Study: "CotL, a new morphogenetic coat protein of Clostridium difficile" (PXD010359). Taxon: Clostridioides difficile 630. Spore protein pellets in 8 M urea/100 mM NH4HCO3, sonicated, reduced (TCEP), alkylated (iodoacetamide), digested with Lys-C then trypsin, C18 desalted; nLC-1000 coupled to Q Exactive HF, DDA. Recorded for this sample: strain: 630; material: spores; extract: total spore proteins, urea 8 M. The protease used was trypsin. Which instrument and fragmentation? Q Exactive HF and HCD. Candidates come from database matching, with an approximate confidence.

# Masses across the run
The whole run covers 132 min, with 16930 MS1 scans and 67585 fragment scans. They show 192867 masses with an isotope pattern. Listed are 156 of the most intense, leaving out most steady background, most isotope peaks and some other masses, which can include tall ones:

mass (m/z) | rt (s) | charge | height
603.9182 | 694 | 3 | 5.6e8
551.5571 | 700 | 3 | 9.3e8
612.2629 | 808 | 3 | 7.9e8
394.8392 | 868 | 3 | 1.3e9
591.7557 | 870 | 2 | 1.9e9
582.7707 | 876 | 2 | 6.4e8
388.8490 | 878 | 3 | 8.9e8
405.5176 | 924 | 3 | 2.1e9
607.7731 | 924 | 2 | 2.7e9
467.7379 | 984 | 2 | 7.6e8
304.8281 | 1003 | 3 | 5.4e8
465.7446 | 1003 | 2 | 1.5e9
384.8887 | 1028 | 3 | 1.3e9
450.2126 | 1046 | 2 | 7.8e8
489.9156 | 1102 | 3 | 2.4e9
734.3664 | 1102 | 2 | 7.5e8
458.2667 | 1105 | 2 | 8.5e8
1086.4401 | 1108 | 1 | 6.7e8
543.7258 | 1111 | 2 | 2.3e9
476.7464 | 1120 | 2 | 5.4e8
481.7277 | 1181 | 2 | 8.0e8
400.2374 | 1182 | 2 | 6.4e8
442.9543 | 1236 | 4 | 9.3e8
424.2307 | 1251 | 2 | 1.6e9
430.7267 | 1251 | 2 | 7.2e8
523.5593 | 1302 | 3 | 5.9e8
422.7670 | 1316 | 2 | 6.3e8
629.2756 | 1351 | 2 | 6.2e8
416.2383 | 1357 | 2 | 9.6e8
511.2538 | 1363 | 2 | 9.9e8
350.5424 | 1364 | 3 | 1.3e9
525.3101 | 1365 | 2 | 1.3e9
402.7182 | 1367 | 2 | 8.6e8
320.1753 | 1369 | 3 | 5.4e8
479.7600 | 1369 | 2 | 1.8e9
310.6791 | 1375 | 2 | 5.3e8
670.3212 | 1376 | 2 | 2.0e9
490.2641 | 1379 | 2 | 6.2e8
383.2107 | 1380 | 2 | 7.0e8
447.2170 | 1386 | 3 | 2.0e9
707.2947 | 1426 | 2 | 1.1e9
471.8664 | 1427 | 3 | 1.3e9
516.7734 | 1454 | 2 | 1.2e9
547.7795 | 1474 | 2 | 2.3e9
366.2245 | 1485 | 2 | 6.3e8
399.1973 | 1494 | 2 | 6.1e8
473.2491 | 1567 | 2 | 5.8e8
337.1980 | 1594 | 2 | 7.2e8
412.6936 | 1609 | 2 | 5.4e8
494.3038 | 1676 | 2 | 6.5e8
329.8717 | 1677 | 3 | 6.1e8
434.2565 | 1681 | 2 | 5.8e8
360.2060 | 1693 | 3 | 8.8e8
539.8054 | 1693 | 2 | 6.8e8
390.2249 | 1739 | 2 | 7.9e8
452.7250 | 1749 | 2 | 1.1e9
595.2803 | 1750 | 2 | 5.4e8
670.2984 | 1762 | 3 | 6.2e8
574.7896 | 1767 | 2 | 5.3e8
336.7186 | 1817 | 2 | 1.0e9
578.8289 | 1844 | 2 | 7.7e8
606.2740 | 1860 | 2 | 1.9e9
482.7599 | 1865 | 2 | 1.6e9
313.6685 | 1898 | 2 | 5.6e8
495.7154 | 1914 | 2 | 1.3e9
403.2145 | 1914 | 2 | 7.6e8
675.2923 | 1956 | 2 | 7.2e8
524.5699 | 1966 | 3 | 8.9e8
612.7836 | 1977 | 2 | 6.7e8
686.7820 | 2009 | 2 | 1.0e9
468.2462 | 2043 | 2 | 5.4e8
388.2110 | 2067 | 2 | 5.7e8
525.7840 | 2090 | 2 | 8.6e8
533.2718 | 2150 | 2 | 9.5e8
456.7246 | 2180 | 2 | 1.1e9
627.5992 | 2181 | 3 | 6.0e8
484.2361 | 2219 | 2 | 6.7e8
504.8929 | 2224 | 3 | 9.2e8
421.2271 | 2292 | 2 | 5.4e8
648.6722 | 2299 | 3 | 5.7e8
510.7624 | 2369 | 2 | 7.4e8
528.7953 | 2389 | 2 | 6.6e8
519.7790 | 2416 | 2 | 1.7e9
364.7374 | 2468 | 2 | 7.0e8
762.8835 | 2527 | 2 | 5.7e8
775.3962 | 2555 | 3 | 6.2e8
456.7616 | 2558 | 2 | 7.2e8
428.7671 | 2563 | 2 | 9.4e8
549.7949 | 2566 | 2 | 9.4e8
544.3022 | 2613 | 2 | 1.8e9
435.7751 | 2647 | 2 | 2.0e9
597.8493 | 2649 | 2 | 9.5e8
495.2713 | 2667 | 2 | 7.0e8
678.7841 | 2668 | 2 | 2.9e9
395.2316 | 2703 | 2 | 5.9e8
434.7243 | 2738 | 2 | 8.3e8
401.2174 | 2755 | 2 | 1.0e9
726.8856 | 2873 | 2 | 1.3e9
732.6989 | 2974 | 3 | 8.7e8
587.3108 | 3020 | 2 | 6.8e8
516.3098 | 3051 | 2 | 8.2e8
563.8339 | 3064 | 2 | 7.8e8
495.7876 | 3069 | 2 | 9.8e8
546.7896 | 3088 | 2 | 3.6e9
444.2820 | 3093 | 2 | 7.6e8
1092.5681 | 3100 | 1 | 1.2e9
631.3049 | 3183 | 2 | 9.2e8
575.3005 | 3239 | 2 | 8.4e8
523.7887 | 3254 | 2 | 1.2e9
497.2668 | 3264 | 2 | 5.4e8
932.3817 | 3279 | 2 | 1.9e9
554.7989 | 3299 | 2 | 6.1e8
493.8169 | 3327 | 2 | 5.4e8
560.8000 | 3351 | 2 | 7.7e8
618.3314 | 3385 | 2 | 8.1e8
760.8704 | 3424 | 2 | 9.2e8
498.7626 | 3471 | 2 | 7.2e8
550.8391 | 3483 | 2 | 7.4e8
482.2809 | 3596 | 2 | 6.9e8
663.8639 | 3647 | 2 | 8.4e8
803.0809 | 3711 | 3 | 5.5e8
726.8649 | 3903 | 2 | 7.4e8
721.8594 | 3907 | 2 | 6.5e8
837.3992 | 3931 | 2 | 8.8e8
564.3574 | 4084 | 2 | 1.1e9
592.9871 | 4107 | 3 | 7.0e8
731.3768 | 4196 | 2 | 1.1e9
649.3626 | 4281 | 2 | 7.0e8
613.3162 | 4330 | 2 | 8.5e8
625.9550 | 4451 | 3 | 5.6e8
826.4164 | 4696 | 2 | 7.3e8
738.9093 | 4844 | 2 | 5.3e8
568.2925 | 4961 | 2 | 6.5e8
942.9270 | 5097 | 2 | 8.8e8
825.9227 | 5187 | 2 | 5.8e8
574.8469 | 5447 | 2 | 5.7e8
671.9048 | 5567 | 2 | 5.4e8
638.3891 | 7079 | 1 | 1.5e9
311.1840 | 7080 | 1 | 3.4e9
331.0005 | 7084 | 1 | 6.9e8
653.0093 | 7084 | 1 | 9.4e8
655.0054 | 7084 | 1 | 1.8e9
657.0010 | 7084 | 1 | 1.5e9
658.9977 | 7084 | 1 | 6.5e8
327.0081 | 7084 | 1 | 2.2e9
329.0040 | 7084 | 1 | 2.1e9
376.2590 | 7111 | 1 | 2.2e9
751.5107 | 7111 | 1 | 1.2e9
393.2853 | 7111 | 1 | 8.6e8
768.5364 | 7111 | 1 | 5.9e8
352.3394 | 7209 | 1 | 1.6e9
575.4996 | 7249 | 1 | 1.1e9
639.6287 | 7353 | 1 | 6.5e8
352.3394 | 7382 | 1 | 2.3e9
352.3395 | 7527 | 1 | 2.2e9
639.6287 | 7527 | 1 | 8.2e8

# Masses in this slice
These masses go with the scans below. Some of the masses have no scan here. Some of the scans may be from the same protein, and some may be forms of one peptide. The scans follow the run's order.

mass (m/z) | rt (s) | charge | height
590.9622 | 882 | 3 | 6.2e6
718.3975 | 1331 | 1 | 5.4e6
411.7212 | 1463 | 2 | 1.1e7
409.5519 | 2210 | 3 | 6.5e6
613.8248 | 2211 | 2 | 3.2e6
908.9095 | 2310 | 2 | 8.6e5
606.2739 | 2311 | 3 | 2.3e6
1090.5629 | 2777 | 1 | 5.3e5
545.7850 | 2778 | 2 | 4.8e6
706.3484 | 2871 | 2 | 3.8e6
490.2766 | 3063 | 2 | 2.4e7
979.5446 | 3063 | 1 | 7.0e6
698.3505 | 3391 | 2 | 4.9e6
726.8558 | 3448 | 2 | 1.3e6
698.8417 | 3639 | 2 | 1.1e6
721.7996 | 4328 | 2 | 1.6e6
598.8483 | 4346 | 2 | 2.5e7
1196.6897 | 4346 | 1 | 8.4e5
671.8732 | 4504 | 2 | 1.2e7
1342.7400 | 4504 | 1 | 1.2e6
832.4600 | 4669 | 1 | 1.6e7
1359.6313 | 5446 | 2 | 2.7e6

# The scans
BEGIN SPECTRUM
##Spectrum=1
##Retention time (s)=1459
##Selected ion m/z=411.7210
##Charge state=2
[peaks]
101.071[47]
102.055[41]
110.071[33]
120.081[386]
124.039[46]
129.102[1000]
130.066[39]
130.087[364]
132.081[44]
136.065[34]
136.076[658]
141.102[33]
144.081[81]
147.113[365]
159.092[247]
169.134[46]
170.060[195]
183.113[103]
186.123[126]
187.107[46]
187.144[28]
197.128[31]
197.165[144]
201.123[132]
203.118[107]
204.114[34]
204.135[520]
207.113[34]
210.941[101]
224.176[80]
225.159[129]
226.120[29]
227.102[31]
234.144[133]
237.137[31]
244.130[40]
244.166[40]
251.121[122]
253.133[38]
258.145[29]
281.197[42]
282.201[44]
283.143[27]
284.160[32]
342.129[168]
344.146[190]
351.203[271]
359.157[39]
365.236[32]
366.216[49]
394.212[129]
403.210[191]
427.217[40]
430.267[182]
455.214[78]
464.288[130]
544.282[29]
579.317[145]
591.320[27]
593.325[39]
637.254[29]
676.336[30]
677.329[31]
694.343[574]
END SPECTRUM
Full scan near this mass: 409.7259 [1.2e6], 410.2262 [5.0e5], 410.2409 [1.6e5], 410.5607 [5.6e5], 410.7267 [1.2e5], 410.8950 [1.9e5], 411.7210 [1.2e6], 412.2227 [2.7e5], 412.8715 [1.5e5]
Proposed peptide: KDDLFGK - 99%
From: ABC-type transport system,alkanesulfonates-family extracellular solute-binding protein (ssuA, Q18C04)
Annotation:
m/z 129.102: y1-H2O+
m/z 694.343: y6+
m/z 204.135: y2+
m/z 120.081: imm(F)
m/z 147.113: y1+
m/z 130.087: y1-NH3+
m/z 351.203: y3+
m/z 403.210: parent-NH3++
m/z 344.146: int. DDL
m/z 342.129: b3-NH3+
m/z 579.317: y5+
m/z 464.288: y4+
m/z 186.123: y2-H2O+
m/z 455.214: b4-NH3+
m/z 187.107: y2-NH3+
m/z 244.130: b2+
m/z 359.157: b3+
m/z 227.102: b2-NH3+
m/z 676.336: b6+
m/z 226.120: b2-H2O+

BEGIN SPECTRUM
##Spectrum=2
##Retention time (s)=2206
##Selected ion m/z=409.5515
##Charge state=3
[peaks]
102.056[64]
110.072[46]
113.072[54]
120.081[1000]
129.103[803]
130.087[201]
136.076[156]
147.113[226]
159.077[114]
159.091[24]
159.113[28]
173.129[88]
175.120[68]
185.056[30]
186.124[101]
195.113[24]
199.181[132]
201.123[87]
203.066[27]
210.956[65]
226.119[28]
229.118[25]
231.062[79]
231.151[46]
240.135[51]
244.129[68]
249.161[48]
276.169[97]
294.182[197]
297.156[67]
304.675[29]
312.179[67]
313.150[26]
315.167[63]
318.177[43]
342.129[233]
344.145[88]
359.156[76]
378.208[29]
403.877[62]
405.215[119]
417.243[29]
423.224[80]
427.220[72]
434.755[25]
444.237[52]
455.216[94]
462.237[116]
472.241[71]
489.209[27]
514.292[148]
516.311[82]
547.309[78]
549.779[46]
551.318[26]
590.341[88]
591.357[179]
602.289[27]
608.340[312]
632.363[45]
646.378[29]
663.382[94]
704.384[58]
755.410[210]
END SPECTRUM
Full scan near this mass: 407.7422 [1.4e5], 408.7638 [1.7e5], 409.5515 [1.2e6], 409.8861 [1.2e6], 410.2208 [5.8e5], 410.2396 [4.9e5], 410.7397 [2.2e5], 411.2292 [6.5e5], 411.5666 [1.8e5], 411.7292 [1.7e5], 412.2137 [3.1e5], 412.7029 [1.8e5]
Compared with scan 1, the neutral mass is about 404.21 Da heavier. Shared peaks include scan 1's b2+, b3+ and y1+. Shifted by that mass: that scan's y2+ to 608.340 (y5+ here), y3+ to 755.410 (y6+ here).
Proposed peptide: KDDLFGKEFK - 99%
From: ABC-type transport system,alkanesulfonates-family extracellular solute-binding protein (ssuA, Q18C04)
Annotation:
m/z 120.081: imm(F)
m/z 129.103: y1-H2O+
m/z 608.340: y5+
m/z 342.129: b3-NH3+
m/z 147.113: y1+
m/z 755.410: y6+
m/z 130.087: y1-NH3+
m/z 294.182: y2+
m/z 405.215: y3-H2O+
m/z 462.237: int. FGKE
m/z 186.124: int. GK
m/z 276.169: y2-H2O+
m/z 455.216: b4-NH3+
m/z 344.145: int. DDL
m/z 201.123: int. DL-CO
m/z 423.224: y3+
m/z 231.062: int. DD
m/z 359.156: b3+
m/z 472.241: b4+
m/z 244.129: b2+
m/z 297.156: int. GKE-H2O
m/z 102.056: imm(E)
m/z 315.167: int. GKE
m/z 403.877: parent-NH3+++
m/z 549.779: y9++
m/z 378.208: y6++
m/z 304.675: y5++
m/z 226.119: b2-H2O+
m/z 203.066: int. DD-CO
m/z 602.289: b5-NH3+
m/z 551.318: y4+
m/z 434.755: y7++
m/z 229.118: int. DL

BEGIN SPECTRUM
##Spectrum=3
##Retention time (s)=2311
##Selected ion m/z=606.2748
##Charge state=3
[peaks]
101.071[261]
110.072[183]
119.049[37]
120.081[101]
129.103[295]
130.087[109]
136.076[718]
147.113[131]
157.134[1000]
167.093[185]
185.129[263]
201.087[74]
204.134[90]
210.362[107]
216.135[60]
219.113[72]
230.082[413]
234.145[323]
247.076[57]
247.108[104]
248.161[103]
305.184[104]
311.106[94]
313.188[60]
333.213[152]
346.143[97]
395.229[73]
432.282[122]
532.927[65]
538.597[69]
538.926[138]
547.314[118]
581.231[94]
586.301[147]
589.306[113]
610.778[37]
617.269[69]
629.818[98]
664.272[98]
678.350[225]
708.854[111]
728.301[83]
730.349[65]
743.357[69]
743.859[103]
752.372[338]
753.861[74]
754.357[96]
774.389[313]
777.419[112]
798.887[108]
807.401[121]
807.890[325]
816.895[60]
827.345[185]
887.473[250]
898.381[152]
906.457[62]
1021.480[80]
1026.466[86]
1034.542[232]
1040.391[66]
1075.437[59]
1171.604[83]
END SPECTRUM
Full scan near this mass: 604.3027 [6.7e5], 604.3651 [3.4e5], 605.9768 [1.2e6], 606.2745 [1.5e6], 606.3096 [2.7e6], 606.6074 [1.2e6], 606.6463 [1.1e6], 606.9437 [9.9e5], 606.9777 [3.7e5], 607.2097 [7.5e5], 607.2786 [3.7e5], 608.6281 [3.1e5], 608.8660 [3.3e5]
Proposed peptide: YM[Oxidation]NENKDEVMDVVSK - 99%
From: ABC-type transport system,alkanesulfonates-family extracellular solute-binding protein (ssuA, Q18C04)
Annotation:
m/z 136.076: imm(Y)
m/z 234.145: y2+
m/z 129.103: y1-H2O+
m/z 678.350: y6+
m/z 827.345: b14-NH3++
m/z 333.213: y3+
m/z 147.113: y1+
m/z 432.282: y4+
m/z 547.314: y5+
m/z 777.419: y7+
m/z 130.087: y1-NH3+
m/z 247.108: b2-CH4SO+
m/z 346.143: int. VMD
m/z 754.357: y13++ M+1
m/z 311.106: b2+
m/z 1021.480: y9+
m/z 753.861: y13++
m/z 1040.391: b8+
m/z 906.457: y8+
m/z 216.135: y2-H2O+

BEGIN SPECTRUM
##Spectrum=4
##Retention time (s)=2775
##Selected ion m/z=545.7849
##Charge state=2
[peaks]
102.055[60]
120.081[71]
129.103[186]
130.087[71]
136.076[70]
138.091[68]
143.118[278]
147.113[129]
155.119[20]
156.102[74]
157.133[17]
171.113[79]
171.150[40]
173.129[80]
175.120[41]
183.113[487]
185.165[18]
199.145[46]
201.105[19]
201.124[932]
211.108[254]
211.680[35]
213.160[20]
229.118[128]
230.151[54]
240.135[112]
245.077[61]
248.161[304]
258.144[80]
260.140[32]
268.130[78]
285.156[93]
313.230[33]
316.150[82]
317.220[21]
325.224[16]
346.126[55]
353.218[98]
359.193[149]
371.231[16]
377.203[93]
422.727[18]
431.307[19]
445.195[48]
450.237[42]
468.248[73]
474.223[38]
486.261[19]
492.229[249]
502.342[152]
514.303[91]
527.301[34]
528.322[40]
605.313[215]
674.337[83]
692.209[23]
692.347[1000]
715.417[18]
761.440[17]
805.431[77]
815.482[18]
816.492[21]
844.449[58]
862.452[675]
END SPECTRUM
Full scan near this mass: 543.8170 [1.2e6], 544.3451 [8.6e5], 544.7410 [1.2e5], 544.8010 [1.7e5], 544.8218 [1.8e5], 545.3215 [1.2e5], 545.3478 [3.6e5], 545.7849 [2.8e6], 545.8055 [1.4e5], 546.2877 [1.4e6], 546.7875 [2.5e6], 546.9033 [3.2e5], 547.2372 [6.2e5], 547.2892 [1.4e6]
Proposed peptide: EVGLSLDETK - 99%
From: ABC-type transport system,alkanesulfonates-family extracellular solute-binding protein (ssuA, Q18C04)
Annotation:
m/z 692.347: y6+
m/z 201.124: a2+
m/z 862.452: y8+
m/z 248.161: y2+
m/z 143.118: int. GL-CO
m/z 211.108: b2-H2O+
m/z 492.229: y4+
m/z 605.313: y5+
m/z 129.103: y1-H2O+
m/z 359.193: y3-H2O+
m/z 147.113: y1+
m/z 229.118: b2+
m/z 377.203: y3+
m/z 674.337: y6-H2O+
m/z 316.150: int. SLD
m/z 258.144: a3+
m/z 171.113: int. GL
m/z 268.130: b3-H2O+
m/z 805.431: y7+
m/z 468.248: b5-H2O+
m/z 130.087: y1-NH3+
m/z 245.077: int. DE
m/z 102.055: a1+
m/z 844.449: y8-H2O+
m/z 346.126: int. DET
m/z 230.151: y2-H2O+
m/z 445.195: int. SLDE
m/z 474.223: y4-H2O+
m/z 486.261: b5+
m/z 422.727: y8-H2O++
m/z 371.231: int. GLSL

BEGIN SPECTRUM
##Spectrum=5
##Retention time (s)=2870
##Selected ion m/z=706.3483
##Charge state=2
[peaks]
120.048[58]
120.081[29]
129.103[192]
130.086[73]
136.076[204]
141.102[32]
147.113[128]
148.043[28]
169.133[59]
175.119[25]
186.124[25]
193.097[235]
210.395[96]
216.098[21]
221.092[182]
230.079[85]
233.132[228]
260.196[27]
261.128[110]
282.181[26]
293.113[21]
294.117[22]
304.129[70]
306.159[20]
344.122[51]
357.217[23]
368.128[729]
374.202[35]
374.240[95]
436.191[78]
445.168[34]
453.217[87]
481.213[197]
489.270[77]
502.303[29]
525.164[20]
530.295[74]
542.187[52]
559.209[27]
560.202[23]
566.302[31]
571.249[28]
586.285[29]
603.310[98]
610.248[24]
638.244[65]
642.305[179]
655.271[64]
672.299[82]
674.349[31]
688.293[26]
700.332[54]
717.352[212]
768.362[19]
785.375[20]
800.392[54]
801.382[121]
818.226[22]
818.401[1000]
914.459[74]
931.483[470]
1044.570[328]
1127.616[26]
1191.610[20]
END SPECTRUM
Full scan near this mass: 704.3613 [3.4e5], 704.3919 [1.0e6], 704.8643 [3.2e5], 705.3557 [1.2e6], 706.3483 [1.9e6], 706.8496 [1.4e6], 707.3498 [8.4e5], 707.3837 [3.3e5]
Proposed peptide: GYM[Oxidation]LITNNDNIK - 99%
From: ABC-type transport system,alkanesulfonates-family extracellular solute-binding protein (ssuA, Q18C04)
Annotation:
m/z 818.401: y7+
m/z 368.128: b3+
m/z 931.483: y8+
m/z 1044.570: y9+
m/z 193.097: a2+
m/z 233.132: int. M[Oxidation]L-CO
m/z 717.352: y6+
m/z 136.076: imm(Y)
m/z 481.213: b4+
m/z 129.103: y1-H2O+
m/z 221.092: b2+
m/z 147.113: y1+
m/z 801.382: y7-NH3+
m/z 261.128: int. M[Oxidation]L
m/z 603.310: y5+
m/z 374.240: y3+
m/z 453.217: a4+
m/z 230.079: int. ND
m/z 489.270: y4+
m/z 914.459: y8-NH3+
m/z 530.295: b5-CH4SO+
m/z 130.086: y1-NH3+
m/z 304.129: b3-CH4SO+
m/z 700.332: y6-NH3+
m/z 800.392: y7-H2O+
m/z 344.122: int. NND
m/z 445.168: int. TNND
m/z 674.349: parent-CH4SO++
m/z 586.285: y5-NH3+
m/z 260.196: y2+
m/z 357.217: y3-NH3+
m/z 216.098: int. TN
m/z 1191.610: y10+

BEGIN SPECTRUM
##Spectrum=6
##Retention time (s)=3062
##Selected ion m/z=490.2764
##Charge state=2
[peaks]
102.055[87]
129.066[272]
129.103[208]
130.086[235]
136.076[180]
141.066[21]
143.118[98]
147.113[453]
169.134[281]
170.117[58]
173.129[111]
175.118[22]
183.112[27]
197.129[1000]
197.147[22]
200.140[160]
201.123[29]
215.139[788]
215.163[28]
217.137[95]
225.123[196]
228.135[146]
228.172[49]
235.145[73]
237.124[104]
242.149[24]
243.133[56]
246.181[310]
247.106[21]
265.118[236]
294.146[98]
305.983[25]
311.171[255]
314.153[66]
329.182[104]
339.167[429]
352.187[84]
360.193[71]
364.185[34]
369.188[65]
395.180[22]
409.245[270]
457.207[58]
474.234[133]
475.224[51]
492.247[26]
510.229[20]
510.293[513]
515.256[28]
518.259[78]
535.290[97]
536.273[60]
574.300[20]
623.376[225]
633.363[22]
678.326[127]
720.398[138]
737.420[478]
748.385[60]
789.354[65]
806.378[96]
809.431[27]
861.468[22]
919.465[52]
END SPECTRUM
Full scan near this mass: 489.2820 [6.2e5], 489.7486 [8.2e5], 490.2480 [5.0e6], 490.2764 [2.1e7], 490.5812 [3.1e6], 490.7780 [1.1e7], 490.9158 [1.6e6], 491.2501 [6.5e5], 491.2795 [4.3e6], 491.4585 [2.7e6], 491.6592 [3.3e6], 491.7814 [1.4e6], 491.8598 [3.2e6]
Proposed peptide: EINLTYVK - 99%
From: ABC-type transport system,alkanesulfonates-family extracellular solute-binding protein (ssuA, Q18C04)
Annotation:
m/z 215.139: a2+
m/z 510.293: y4+
m/z 737.420: y6+
m/z 147.113: y1+
m/z 339.167: b3-H2O+
m/z 246.181: y2+
m/z 409.245: y3+
m/z 265.118: int. TY
m/z 130.086: y1-NH3+
m/z 623.376: y5+
m/z 129.103: y1-H2O+
m/z 225.123: b2-H2O+
m/z 136.076: imm(Y)
m/z 200.140: int. IN-CO
m/z 228.135: int. IN
m/z 720.398: y6-NH3+
m/z 237.124: int. TY-CO
m/z 329.182: a3+
m/z 102.055: a1+
m/z 243.133: b2+
m/z 228.172: y2-H2O+
m/z 364.185: int. TYV
m/z 492.247: int. NLTY
m/z 247.106: int. TY-H2O

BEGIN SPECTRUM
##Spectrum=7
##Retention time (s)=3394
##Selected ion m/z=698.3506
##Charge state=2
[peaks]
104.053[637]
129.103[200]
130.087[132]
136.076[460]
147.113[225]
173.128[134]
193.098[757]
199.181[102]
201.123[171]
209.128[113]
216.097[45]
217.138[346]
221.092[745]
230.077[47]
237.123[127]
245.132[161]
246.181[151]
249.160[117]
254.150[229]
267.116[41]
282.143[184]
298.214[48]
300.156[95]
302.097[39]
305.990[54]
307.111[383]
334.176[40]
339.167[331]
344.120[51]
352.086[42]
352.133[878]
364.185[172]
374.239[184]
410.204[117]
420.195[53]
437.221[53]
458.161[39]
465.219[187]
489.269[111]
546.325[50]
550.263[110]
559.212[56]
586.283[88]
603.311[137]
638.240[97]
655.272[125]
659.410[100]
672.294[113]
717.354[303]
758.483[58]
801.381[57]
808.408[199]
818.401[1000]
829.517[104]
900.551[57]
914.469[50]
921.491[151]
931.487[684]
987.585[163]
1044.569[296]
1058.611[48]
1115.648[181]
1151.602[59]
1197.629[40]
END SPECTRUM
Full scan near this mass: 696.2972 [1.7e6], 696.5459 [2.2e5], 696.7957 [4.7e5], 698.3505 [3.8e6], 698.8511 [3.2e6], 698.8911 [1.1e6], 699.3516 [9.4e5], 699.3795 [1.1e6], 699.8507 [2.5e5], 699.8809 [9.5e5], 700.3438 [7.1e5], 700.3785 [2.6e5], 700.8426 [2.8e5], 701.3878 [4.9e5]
Against scan 5, this peptide measures about 16.00 Da lighter. Recurring here: that scan's y1+, y3+, y4+, y5+, y6+, y7+, y8+ and y9+. Moved by the same mass: that scan's b3+ to 352.133, b4+ to 465.219.
Proposed peptide: GYMLITNNDNIK - 99%
From: ABC-type transport system,alkanesulfonates-family extracellular solute-binding protein (ssuA, Q18C04)
Annotation:
m/z 818.401: y7+
m/z 352.133: b3+
m/z 193.098: a2+
m/z 221.092: b2+
m/z 931.487: y8+
m/z 104.053: imm(M)
m/z 136.076: imm(Y)
m/z 217.138: int. ML-CO
m/z 717.354: y6+
m/z 1044.569: y9+
m/z 147.113: y1+
m/z 129.103: y1-H2O+
m/z 465.219: b4+
m/z 374.239: y3+
m/z 245.132: int. ML
m/z 603.311: y5+
m/z 130.087: y1-NH3+
m/z 489.269: y4+
m/z 586.283: y5-NH3+
m/z 801.381: y7-NH3+
m/z 437.221: a4+
m/z 344.120: int. NND
m/z 230.077: int. ND
m/z 216.097: int. TN
m/z 458.161: int. NNDN

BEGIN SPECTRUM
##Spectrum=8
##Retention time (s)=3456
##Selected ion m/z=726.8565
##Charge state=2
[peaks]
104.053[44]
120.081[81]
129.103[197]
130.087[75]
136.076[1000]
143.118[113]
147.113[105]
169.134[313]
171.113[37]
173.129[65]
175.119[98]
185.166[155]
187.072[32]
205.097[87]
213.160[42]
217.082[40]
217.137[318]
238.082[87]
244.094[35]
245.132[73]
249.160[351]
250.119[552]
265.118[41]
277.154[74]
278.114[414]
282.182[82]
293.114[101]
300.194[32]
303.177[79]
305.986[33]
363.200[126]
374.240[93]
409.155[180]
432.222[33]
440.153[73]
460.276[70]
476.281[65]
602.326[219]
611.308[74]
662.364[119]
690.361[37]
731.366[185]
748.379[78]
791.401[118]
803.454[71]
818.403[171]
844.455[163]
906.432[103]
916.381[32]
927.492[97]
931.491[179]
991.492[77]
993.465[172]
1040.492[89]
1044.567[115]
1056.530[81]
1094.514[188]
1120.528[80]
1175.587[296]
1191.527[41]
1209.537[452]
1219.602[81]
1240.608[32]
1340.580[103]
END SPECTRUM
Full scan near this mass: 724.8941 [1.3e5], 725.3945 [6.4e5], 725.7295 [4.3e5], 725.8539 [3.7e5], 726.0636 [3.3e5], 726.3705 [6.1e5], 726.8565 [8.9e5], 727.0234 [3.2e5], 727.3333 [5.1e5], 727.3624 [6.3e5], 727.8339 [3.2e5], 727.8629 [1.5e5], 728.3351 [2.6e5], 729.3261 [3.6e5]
Proposed peptide: [Carbamidomethyl]-GYMLITNNDNIK - 35%
From: ABC-type transport system,alkanesulfonates-family extracellular solute-binding protein (ssuA, Q18C04), if the peptide is right
Annotation:
m/z 136.076: imm(Y)
m/z 250.119: a2+
m/z 278.114: b2+
m/z 129.103: y1-H2O+
m/z 409.155: b3+
m/z 931.491: y8+
m/z 818.403: y7+
m/z 1044.567: y9+
m/z 147.113: y1+
m/z 374.240: y3+
m/z 130.087: y1-NH3+
m/z 104.053: imm(M)

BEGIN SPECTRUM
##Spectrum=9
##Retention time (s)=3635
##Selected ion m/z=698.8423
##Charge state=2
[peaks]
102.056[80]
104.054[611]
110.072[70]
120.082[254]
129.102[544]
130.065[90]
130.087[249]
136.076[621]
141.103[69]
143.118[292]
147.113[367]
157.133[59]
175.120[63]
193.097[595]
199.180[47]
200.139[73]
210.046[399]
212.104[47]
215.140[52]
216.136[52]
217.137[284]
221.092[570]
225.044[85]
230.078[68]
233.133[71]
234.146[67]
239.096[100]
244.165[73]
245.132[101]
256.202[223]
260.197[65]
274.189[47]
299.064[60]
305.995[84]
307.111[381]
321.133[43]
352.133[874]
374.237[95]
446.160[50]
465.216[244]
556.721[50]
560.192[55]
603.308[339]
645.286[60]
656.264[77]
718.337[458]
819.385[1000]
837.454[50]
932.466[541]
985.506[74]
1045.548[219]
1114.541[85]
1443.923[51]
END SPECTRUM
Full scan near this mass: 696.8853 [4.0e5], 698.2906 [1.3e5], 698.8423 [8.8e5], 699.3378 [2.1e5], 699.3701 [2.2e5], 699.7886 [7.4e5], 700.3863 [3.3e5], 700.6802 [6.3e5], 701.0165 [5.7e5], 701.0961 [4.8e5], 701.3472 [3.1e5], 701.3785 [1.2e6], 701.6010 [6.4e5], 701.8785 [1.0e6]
Relative to scan 7, the neutral mass is about 0.98 Da heavier. Recurring here: scan 7's b2+, b3+, b4+, y1+, y3+ and y5+. Shifted by that mass: scan 7's y6+ to 718.337, y7+ to 819.385, y8+ to 932.466, y9+ to 1045.548.
Proposed peptide: GYMLITN[Deamidated]NDNIK - 95%
From: ABC-type transport system,alkanesulfonates-family extracellular solute-binding protein (ssuA, Q18C04)
Annotation:
m/z 819.385: y7+
m/z 352.133: b3+
m/z 136.076: imm(Y)
m/z 104.054: imm(M)
m/z 193.097: a2+
m/z 221.092: b2+
m/z 129.102: y1-H2O+
m/z 932.466: y8+
m/z 718.337: y6+
m/z 147.113: y1+
m/z 603.308: y5+
m/z 217.137: int. ML-CO
m/z 130.087: y1-NH3+
m/z 465.216: b4+
m/z 1045.548: y9+
m/z 245.132: int. ML
m/z 374.237: y3+
m/z 230.078: int. N[Deamidated]N
m/z 260.197: y2+
m/z 215.140: int. IT

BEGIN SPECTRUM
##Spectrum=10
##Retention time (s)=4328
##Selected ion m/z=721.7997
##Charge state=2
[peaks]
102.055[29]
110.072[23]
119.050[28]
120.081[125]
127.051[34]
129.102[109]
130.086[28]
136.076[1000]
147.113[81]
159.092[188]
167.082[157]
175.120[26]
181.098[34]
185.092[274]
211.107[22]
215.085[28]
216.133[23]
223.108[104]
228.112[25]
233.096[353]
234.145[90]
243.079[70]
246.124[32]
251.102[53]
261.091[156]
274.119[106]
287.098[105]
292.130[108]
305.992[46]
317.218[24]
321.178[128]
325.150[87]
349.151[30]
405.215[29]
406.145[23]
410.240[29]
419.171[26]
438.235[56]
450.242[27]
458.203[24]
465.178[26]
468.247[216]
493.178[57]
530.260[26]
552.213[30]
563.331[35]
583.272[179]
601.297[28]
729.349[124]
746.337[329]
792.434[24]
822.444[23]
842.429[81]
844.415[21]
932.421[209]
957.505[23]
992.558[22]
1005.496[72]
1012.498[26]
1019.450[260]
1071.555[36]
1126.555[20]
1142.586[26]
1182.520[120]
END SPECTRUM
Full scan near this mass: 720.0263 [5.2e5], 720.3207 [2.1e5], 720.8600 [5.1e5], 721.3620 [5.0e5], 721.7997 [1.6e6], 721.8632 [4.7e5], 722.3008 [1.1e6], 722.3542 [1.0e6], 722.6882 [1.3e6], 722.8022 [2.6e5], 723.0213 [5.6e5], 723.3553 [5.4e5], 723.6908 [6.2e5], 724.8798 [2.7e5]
Proposed peptide: EMYSWYDFSSK - 99%
From: ABC-type transport system,alkanesulfonates-family extracellular solute-binding protein (ssuA, Q18C04)
Annotation:
m/z 136.076: imm(Y)
m/z 233.096: a2+
m/z 746.337: y6+
m/z 1019.450: y8+
m/z 468.247: y4+
m/z 932.421: y7+
m/z 159.092: imm(W)
m/z 583.272: y5+
m/z 261.091: b2+
m/z 321.178: y3+
m/z 120.081: imm(F)
m/z 1182.520: y9+
m/z 129.102: y1-H2O+
m/z 274.119: int. SW
m/z 223.108: int. YS-CO
m/z 234.145: y2+
m/z 147.113: y1+
m/z 243.079: b2-H2O+
m/z 493.178: b4-H2O+
m/z 251.102: int. YS
m/z 246.124: int. SW-CO
m/z 552.213: int. SWYD
m/z 102.055: a1+
m/z 130.086: y1-NH3+
m/z 465.178: int. WYD
m/z 458.203: y7-NH3++
m/z 216.133: y2-H2O+
m/z 406.145: b3-H2O+

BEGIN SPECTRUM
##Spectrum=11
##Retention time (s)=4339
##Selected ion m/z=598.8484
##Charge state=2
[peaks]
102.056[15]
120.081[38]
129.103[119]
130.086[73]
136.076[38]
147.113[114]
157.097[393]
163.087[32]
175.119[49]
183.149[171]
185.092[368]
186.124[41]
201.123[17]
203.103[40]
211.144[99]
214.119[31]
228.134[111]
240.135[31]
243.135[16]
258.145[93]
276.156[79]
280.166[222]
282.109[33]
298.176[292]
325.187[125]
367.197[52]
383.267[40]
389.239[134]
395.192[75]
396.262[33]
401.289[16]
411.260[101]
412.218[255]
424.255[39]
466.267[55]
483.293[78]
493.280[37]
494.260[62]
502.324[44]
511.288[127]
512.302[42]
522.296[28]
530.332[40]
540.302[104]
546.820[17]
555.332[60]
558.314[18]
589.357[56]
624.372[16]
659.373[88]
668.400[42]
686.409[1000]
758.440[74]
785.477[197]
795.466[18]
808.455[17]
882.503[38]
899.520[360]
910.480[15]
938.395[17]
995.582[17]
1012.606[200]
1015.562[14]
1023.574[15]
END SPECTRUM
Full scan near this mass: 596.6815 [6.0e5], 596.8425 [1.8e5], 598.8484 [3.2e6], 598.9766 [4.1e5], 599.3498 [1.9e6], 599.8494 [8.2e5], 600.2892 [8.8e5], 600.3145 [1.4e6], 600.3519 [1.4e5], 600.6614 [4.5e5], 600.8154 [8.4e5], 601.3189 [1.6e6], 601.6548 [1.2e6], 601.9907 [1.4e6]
Proposed peptide: SPLNVPSILEK - 99%
From: ABC-type transport system,alkanesulfonates-family extracellular solute-binding protein (ssuA, Q18C04)
Annotation:
m/z 686.409: y6+
m/z 157.097: a2+
m/z 185.092: b2+
m/z 899.520: y8+
m/z 298.176: b3+
m/z 412.218: b4+
m/z 280.166: b3-H2O+
m/z 1012.606: y9+
m/z 785.477: y7+
m/z 183.149: int. PL-CO
m/z 389.239: y3+
m/z 511.288: b5+
m/z 325.187: int. PLN
m/z 129.103: y1-H2O+
m/z 147.113: y1+
m/z 228.134: int. LN
m/z 540.302: int. PSILE
m/z 411.260: int. PSIL
m/z 211.144: int. PL
m/z 258.145: y2-H2O+
m/z 276.156: y2+
m/z 483.293: a5+
m/z 395.192: b4-NH3+
m/z 130.086: y1-NH3+
m/z 494.260: b5-NH3+
m/z 555.332: y10++
m/z 589.357: y5+
m/z 502.324: y4+
m/z 668.400: y6-H2O+
m/z 186.124: int. NV-CO
m/z 424.255: int. PLNV
m/z 493.280: b5-H2O+
m/z 214.119: int. NV
m/z 808.455: b8+
m/z 201.123: int. SI
m/z 546.820: y10-NH3++
m/z 995.582: y9-NH3+
m/z 243.135: int. LE
m/z 102.056: imm(E)

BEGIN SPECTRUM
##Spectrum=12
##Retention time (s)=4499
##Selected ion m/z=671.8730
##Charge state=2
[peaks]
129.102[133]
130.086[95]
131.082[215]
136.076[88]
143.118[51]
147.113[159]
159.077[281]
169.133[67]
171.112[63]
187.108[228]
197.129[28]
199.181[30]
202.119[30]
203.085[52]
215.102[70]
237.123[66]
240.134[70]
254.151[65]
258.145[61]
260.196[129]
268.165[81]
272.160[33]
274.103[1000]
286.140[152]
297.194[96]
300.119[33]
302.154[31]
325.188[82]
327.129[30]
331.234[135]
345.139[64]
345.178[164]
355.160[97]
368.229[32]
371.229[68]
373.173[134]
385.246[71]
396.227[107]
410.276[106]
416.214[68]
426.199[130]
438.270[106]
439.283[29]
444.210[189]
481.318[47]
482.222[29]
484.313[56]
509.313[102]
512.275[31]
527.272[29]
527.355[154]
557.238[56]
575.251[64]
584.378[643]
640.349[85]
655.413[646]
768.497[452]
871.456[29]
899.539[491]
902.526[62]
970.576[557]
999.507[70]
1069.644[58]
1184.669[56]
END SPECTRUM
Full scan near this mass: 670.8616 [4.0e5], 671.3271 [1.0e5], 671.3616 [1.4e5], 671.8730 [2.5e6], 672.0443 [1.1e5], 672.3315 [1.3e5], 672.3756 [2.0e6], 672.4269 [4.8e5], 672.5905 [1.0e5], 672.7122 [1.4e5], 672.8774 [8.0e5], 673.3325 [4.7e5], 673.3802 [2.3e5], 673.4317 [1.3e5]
Proposed peptide: SADVAMLAGPVALK - 99%
From: ABC-type transport system,alkanesulfonates-family extracellular solute-binding protein (ssuA, Q18C04)
Annotation:
m/z 274.103: b3+
m/z 655.413: y7+
m/z 584.378: y6+
m/z 970.576: y10+
m/z 899.539: y9+
m/z 768.497: y8+
m/z 159.077: b2+
m/z 187.108: int. DV-CO
m/z 131.082: a2+
m/z 444.210: b5+
m/z 345.178: a4+
m/z 147.113: y1+
m/z 527.355: y5+
m/z 286.140: int. ADV
m/z 331.234: y3+
m/z 373.173: b4+
m/z 129.102: y1-H2O+
m/z 426.199: b5-H2O+
m/z 260.196: y2+
m/z 355.160: b4-H2O+
m/z 130.086: y1-NH3+
m/z 325.188: int. AGPV
m/z 268.165: int. PVA
m/z 215.102: int. DV
m/z 416.214: a5+
m/z 169.133: int. PV-CO
m/z 254.151: int. GPV
m/z 575.251: b6+
m/z 171.112: int. VA
m/z 1069.644: y11+
m/z 1184.669: y12+
m/z 557.238: b6-H2O+
m/z 203.085: int. AM
m/z 143.118: int. VA-CO
m/z 302.154: int. VAM
m/z 197.129: int. PV

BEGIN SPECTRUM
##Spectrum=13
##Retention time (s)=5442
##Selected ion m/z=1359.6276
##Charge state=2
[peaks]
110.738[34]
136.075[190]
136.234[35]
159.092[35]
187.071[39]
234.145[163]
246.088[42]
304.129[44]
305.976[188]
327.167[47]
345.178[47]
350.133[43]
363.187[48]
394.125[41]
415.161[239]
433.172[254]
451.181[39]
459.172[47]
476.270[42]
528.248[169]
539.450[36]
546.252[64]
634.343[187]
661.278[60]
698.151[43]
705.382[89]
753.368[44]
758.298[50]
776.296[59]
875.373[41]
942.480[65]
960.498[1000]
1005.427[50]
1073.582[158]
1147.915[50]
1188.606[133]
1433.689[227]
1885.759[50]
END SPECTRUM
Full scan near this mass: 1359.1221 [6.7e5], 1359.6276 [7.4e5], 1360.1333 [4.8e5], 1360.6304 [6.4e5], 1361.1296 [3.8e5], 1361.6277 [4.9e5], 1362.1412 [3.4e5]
Proposed peptide: EGYTIDDVEYVNMDIPSAASALESK isolated at M+1 - 99%
From: ABC-type transport system,alkanesulfonates-family extracellular solute-binding protein (ssuA, Q18C04)
Annotation:
m/z 960.498: y10+
m/z 433.172: b4-H2O+
m/z 1433.689: y14+
m/z 136.075: imm(Y)
m/z 634.343: y6+
m/z 234.145: y2+
m/z 1073.582: y11+
m/z 1188.606: y12+
m/z 705.382: y7+
m/z 942.480: y10-H2O+
m/z 546.252: b5-H2O+
m/z 661.278: b6-H2O+
m/z 363.187: y3+
m/z 459.172: int. DDVE
m/z 327.167: int. PSAA
m/z 345.178: y3-H2O+
m/z 350.133: b3+
m/z 246.088: int. NM
m/z 476.270: y4+
m/z 875.373: b8-H2O+
m/z 187.071: b2+
m/z 451.181: b4+

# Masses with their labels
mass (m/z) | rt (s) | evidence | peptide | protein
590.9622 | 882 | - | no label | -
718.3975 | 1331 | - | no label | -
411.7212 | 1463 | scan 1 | KDDLFGK | ssuA
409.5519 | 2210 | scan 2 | KDDLFGKEFK | ssuA
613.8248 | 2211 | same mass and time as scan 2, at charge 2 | KDDLFGKEFK | ssuA
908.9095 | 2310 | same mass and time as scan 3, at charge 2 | YM[Oxidation]NENKDEVMDVVSK | ssuA
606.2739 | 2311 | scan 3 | YM[Oxidation]NENKDEVMDVVSK | ssuA
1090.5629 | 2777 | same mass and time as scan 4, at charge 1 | EVGLSLDETK | ssuA
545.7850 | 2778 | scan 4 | EVGLSLDETK | ssuA
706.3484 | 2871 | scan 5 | GYM[Oxidation]LITNNDNIK | ssuA
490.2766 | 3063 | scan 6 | EINLTYVK | ssuA
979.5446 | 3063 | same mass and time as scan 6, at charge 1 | EINLTYVK | ssuA
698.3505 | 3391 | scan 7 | GYMLITNNDNIK | ssuA
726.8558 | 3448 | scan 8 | [Carbamidomethyl]-GYMLITNNDNIK (only a guess) | ssuA, if the peptide is right
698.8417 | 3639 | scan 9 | GYMLITN[Deamidated]NDNIK | ssuA
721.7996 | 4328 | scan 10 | EMYSWYDFSSK | ssuA
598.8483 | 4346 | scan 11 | SPLNVPSILEK | ssuA
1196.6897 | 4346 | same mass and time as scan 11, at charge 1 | SPLNVPSILEK | ssuA
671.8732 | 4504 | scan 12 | SADVAMLAGPVALK | ssuA
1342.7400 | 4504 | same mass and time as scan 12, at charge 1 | SADVAMLAGPVALK | ssuA
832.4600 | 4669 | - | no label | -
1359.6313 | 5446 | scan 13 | EGYTIDDVEYVNMDIPSAASALESK isolated at M+1 | ssuA

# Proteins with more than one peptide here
- Scans 1, 2, 3, 4, 5, 6, 7, 9, 10, 11, 12 and 13: 10 peptides of ABC-type transport system,alkanesulfonates-family extracellular solute-binding protein (ssuA, Q18C04). These scans cover residues 45-73, 132-143, 172-210 and 259-294 of its 330 residues. Scan 8 may belong here too.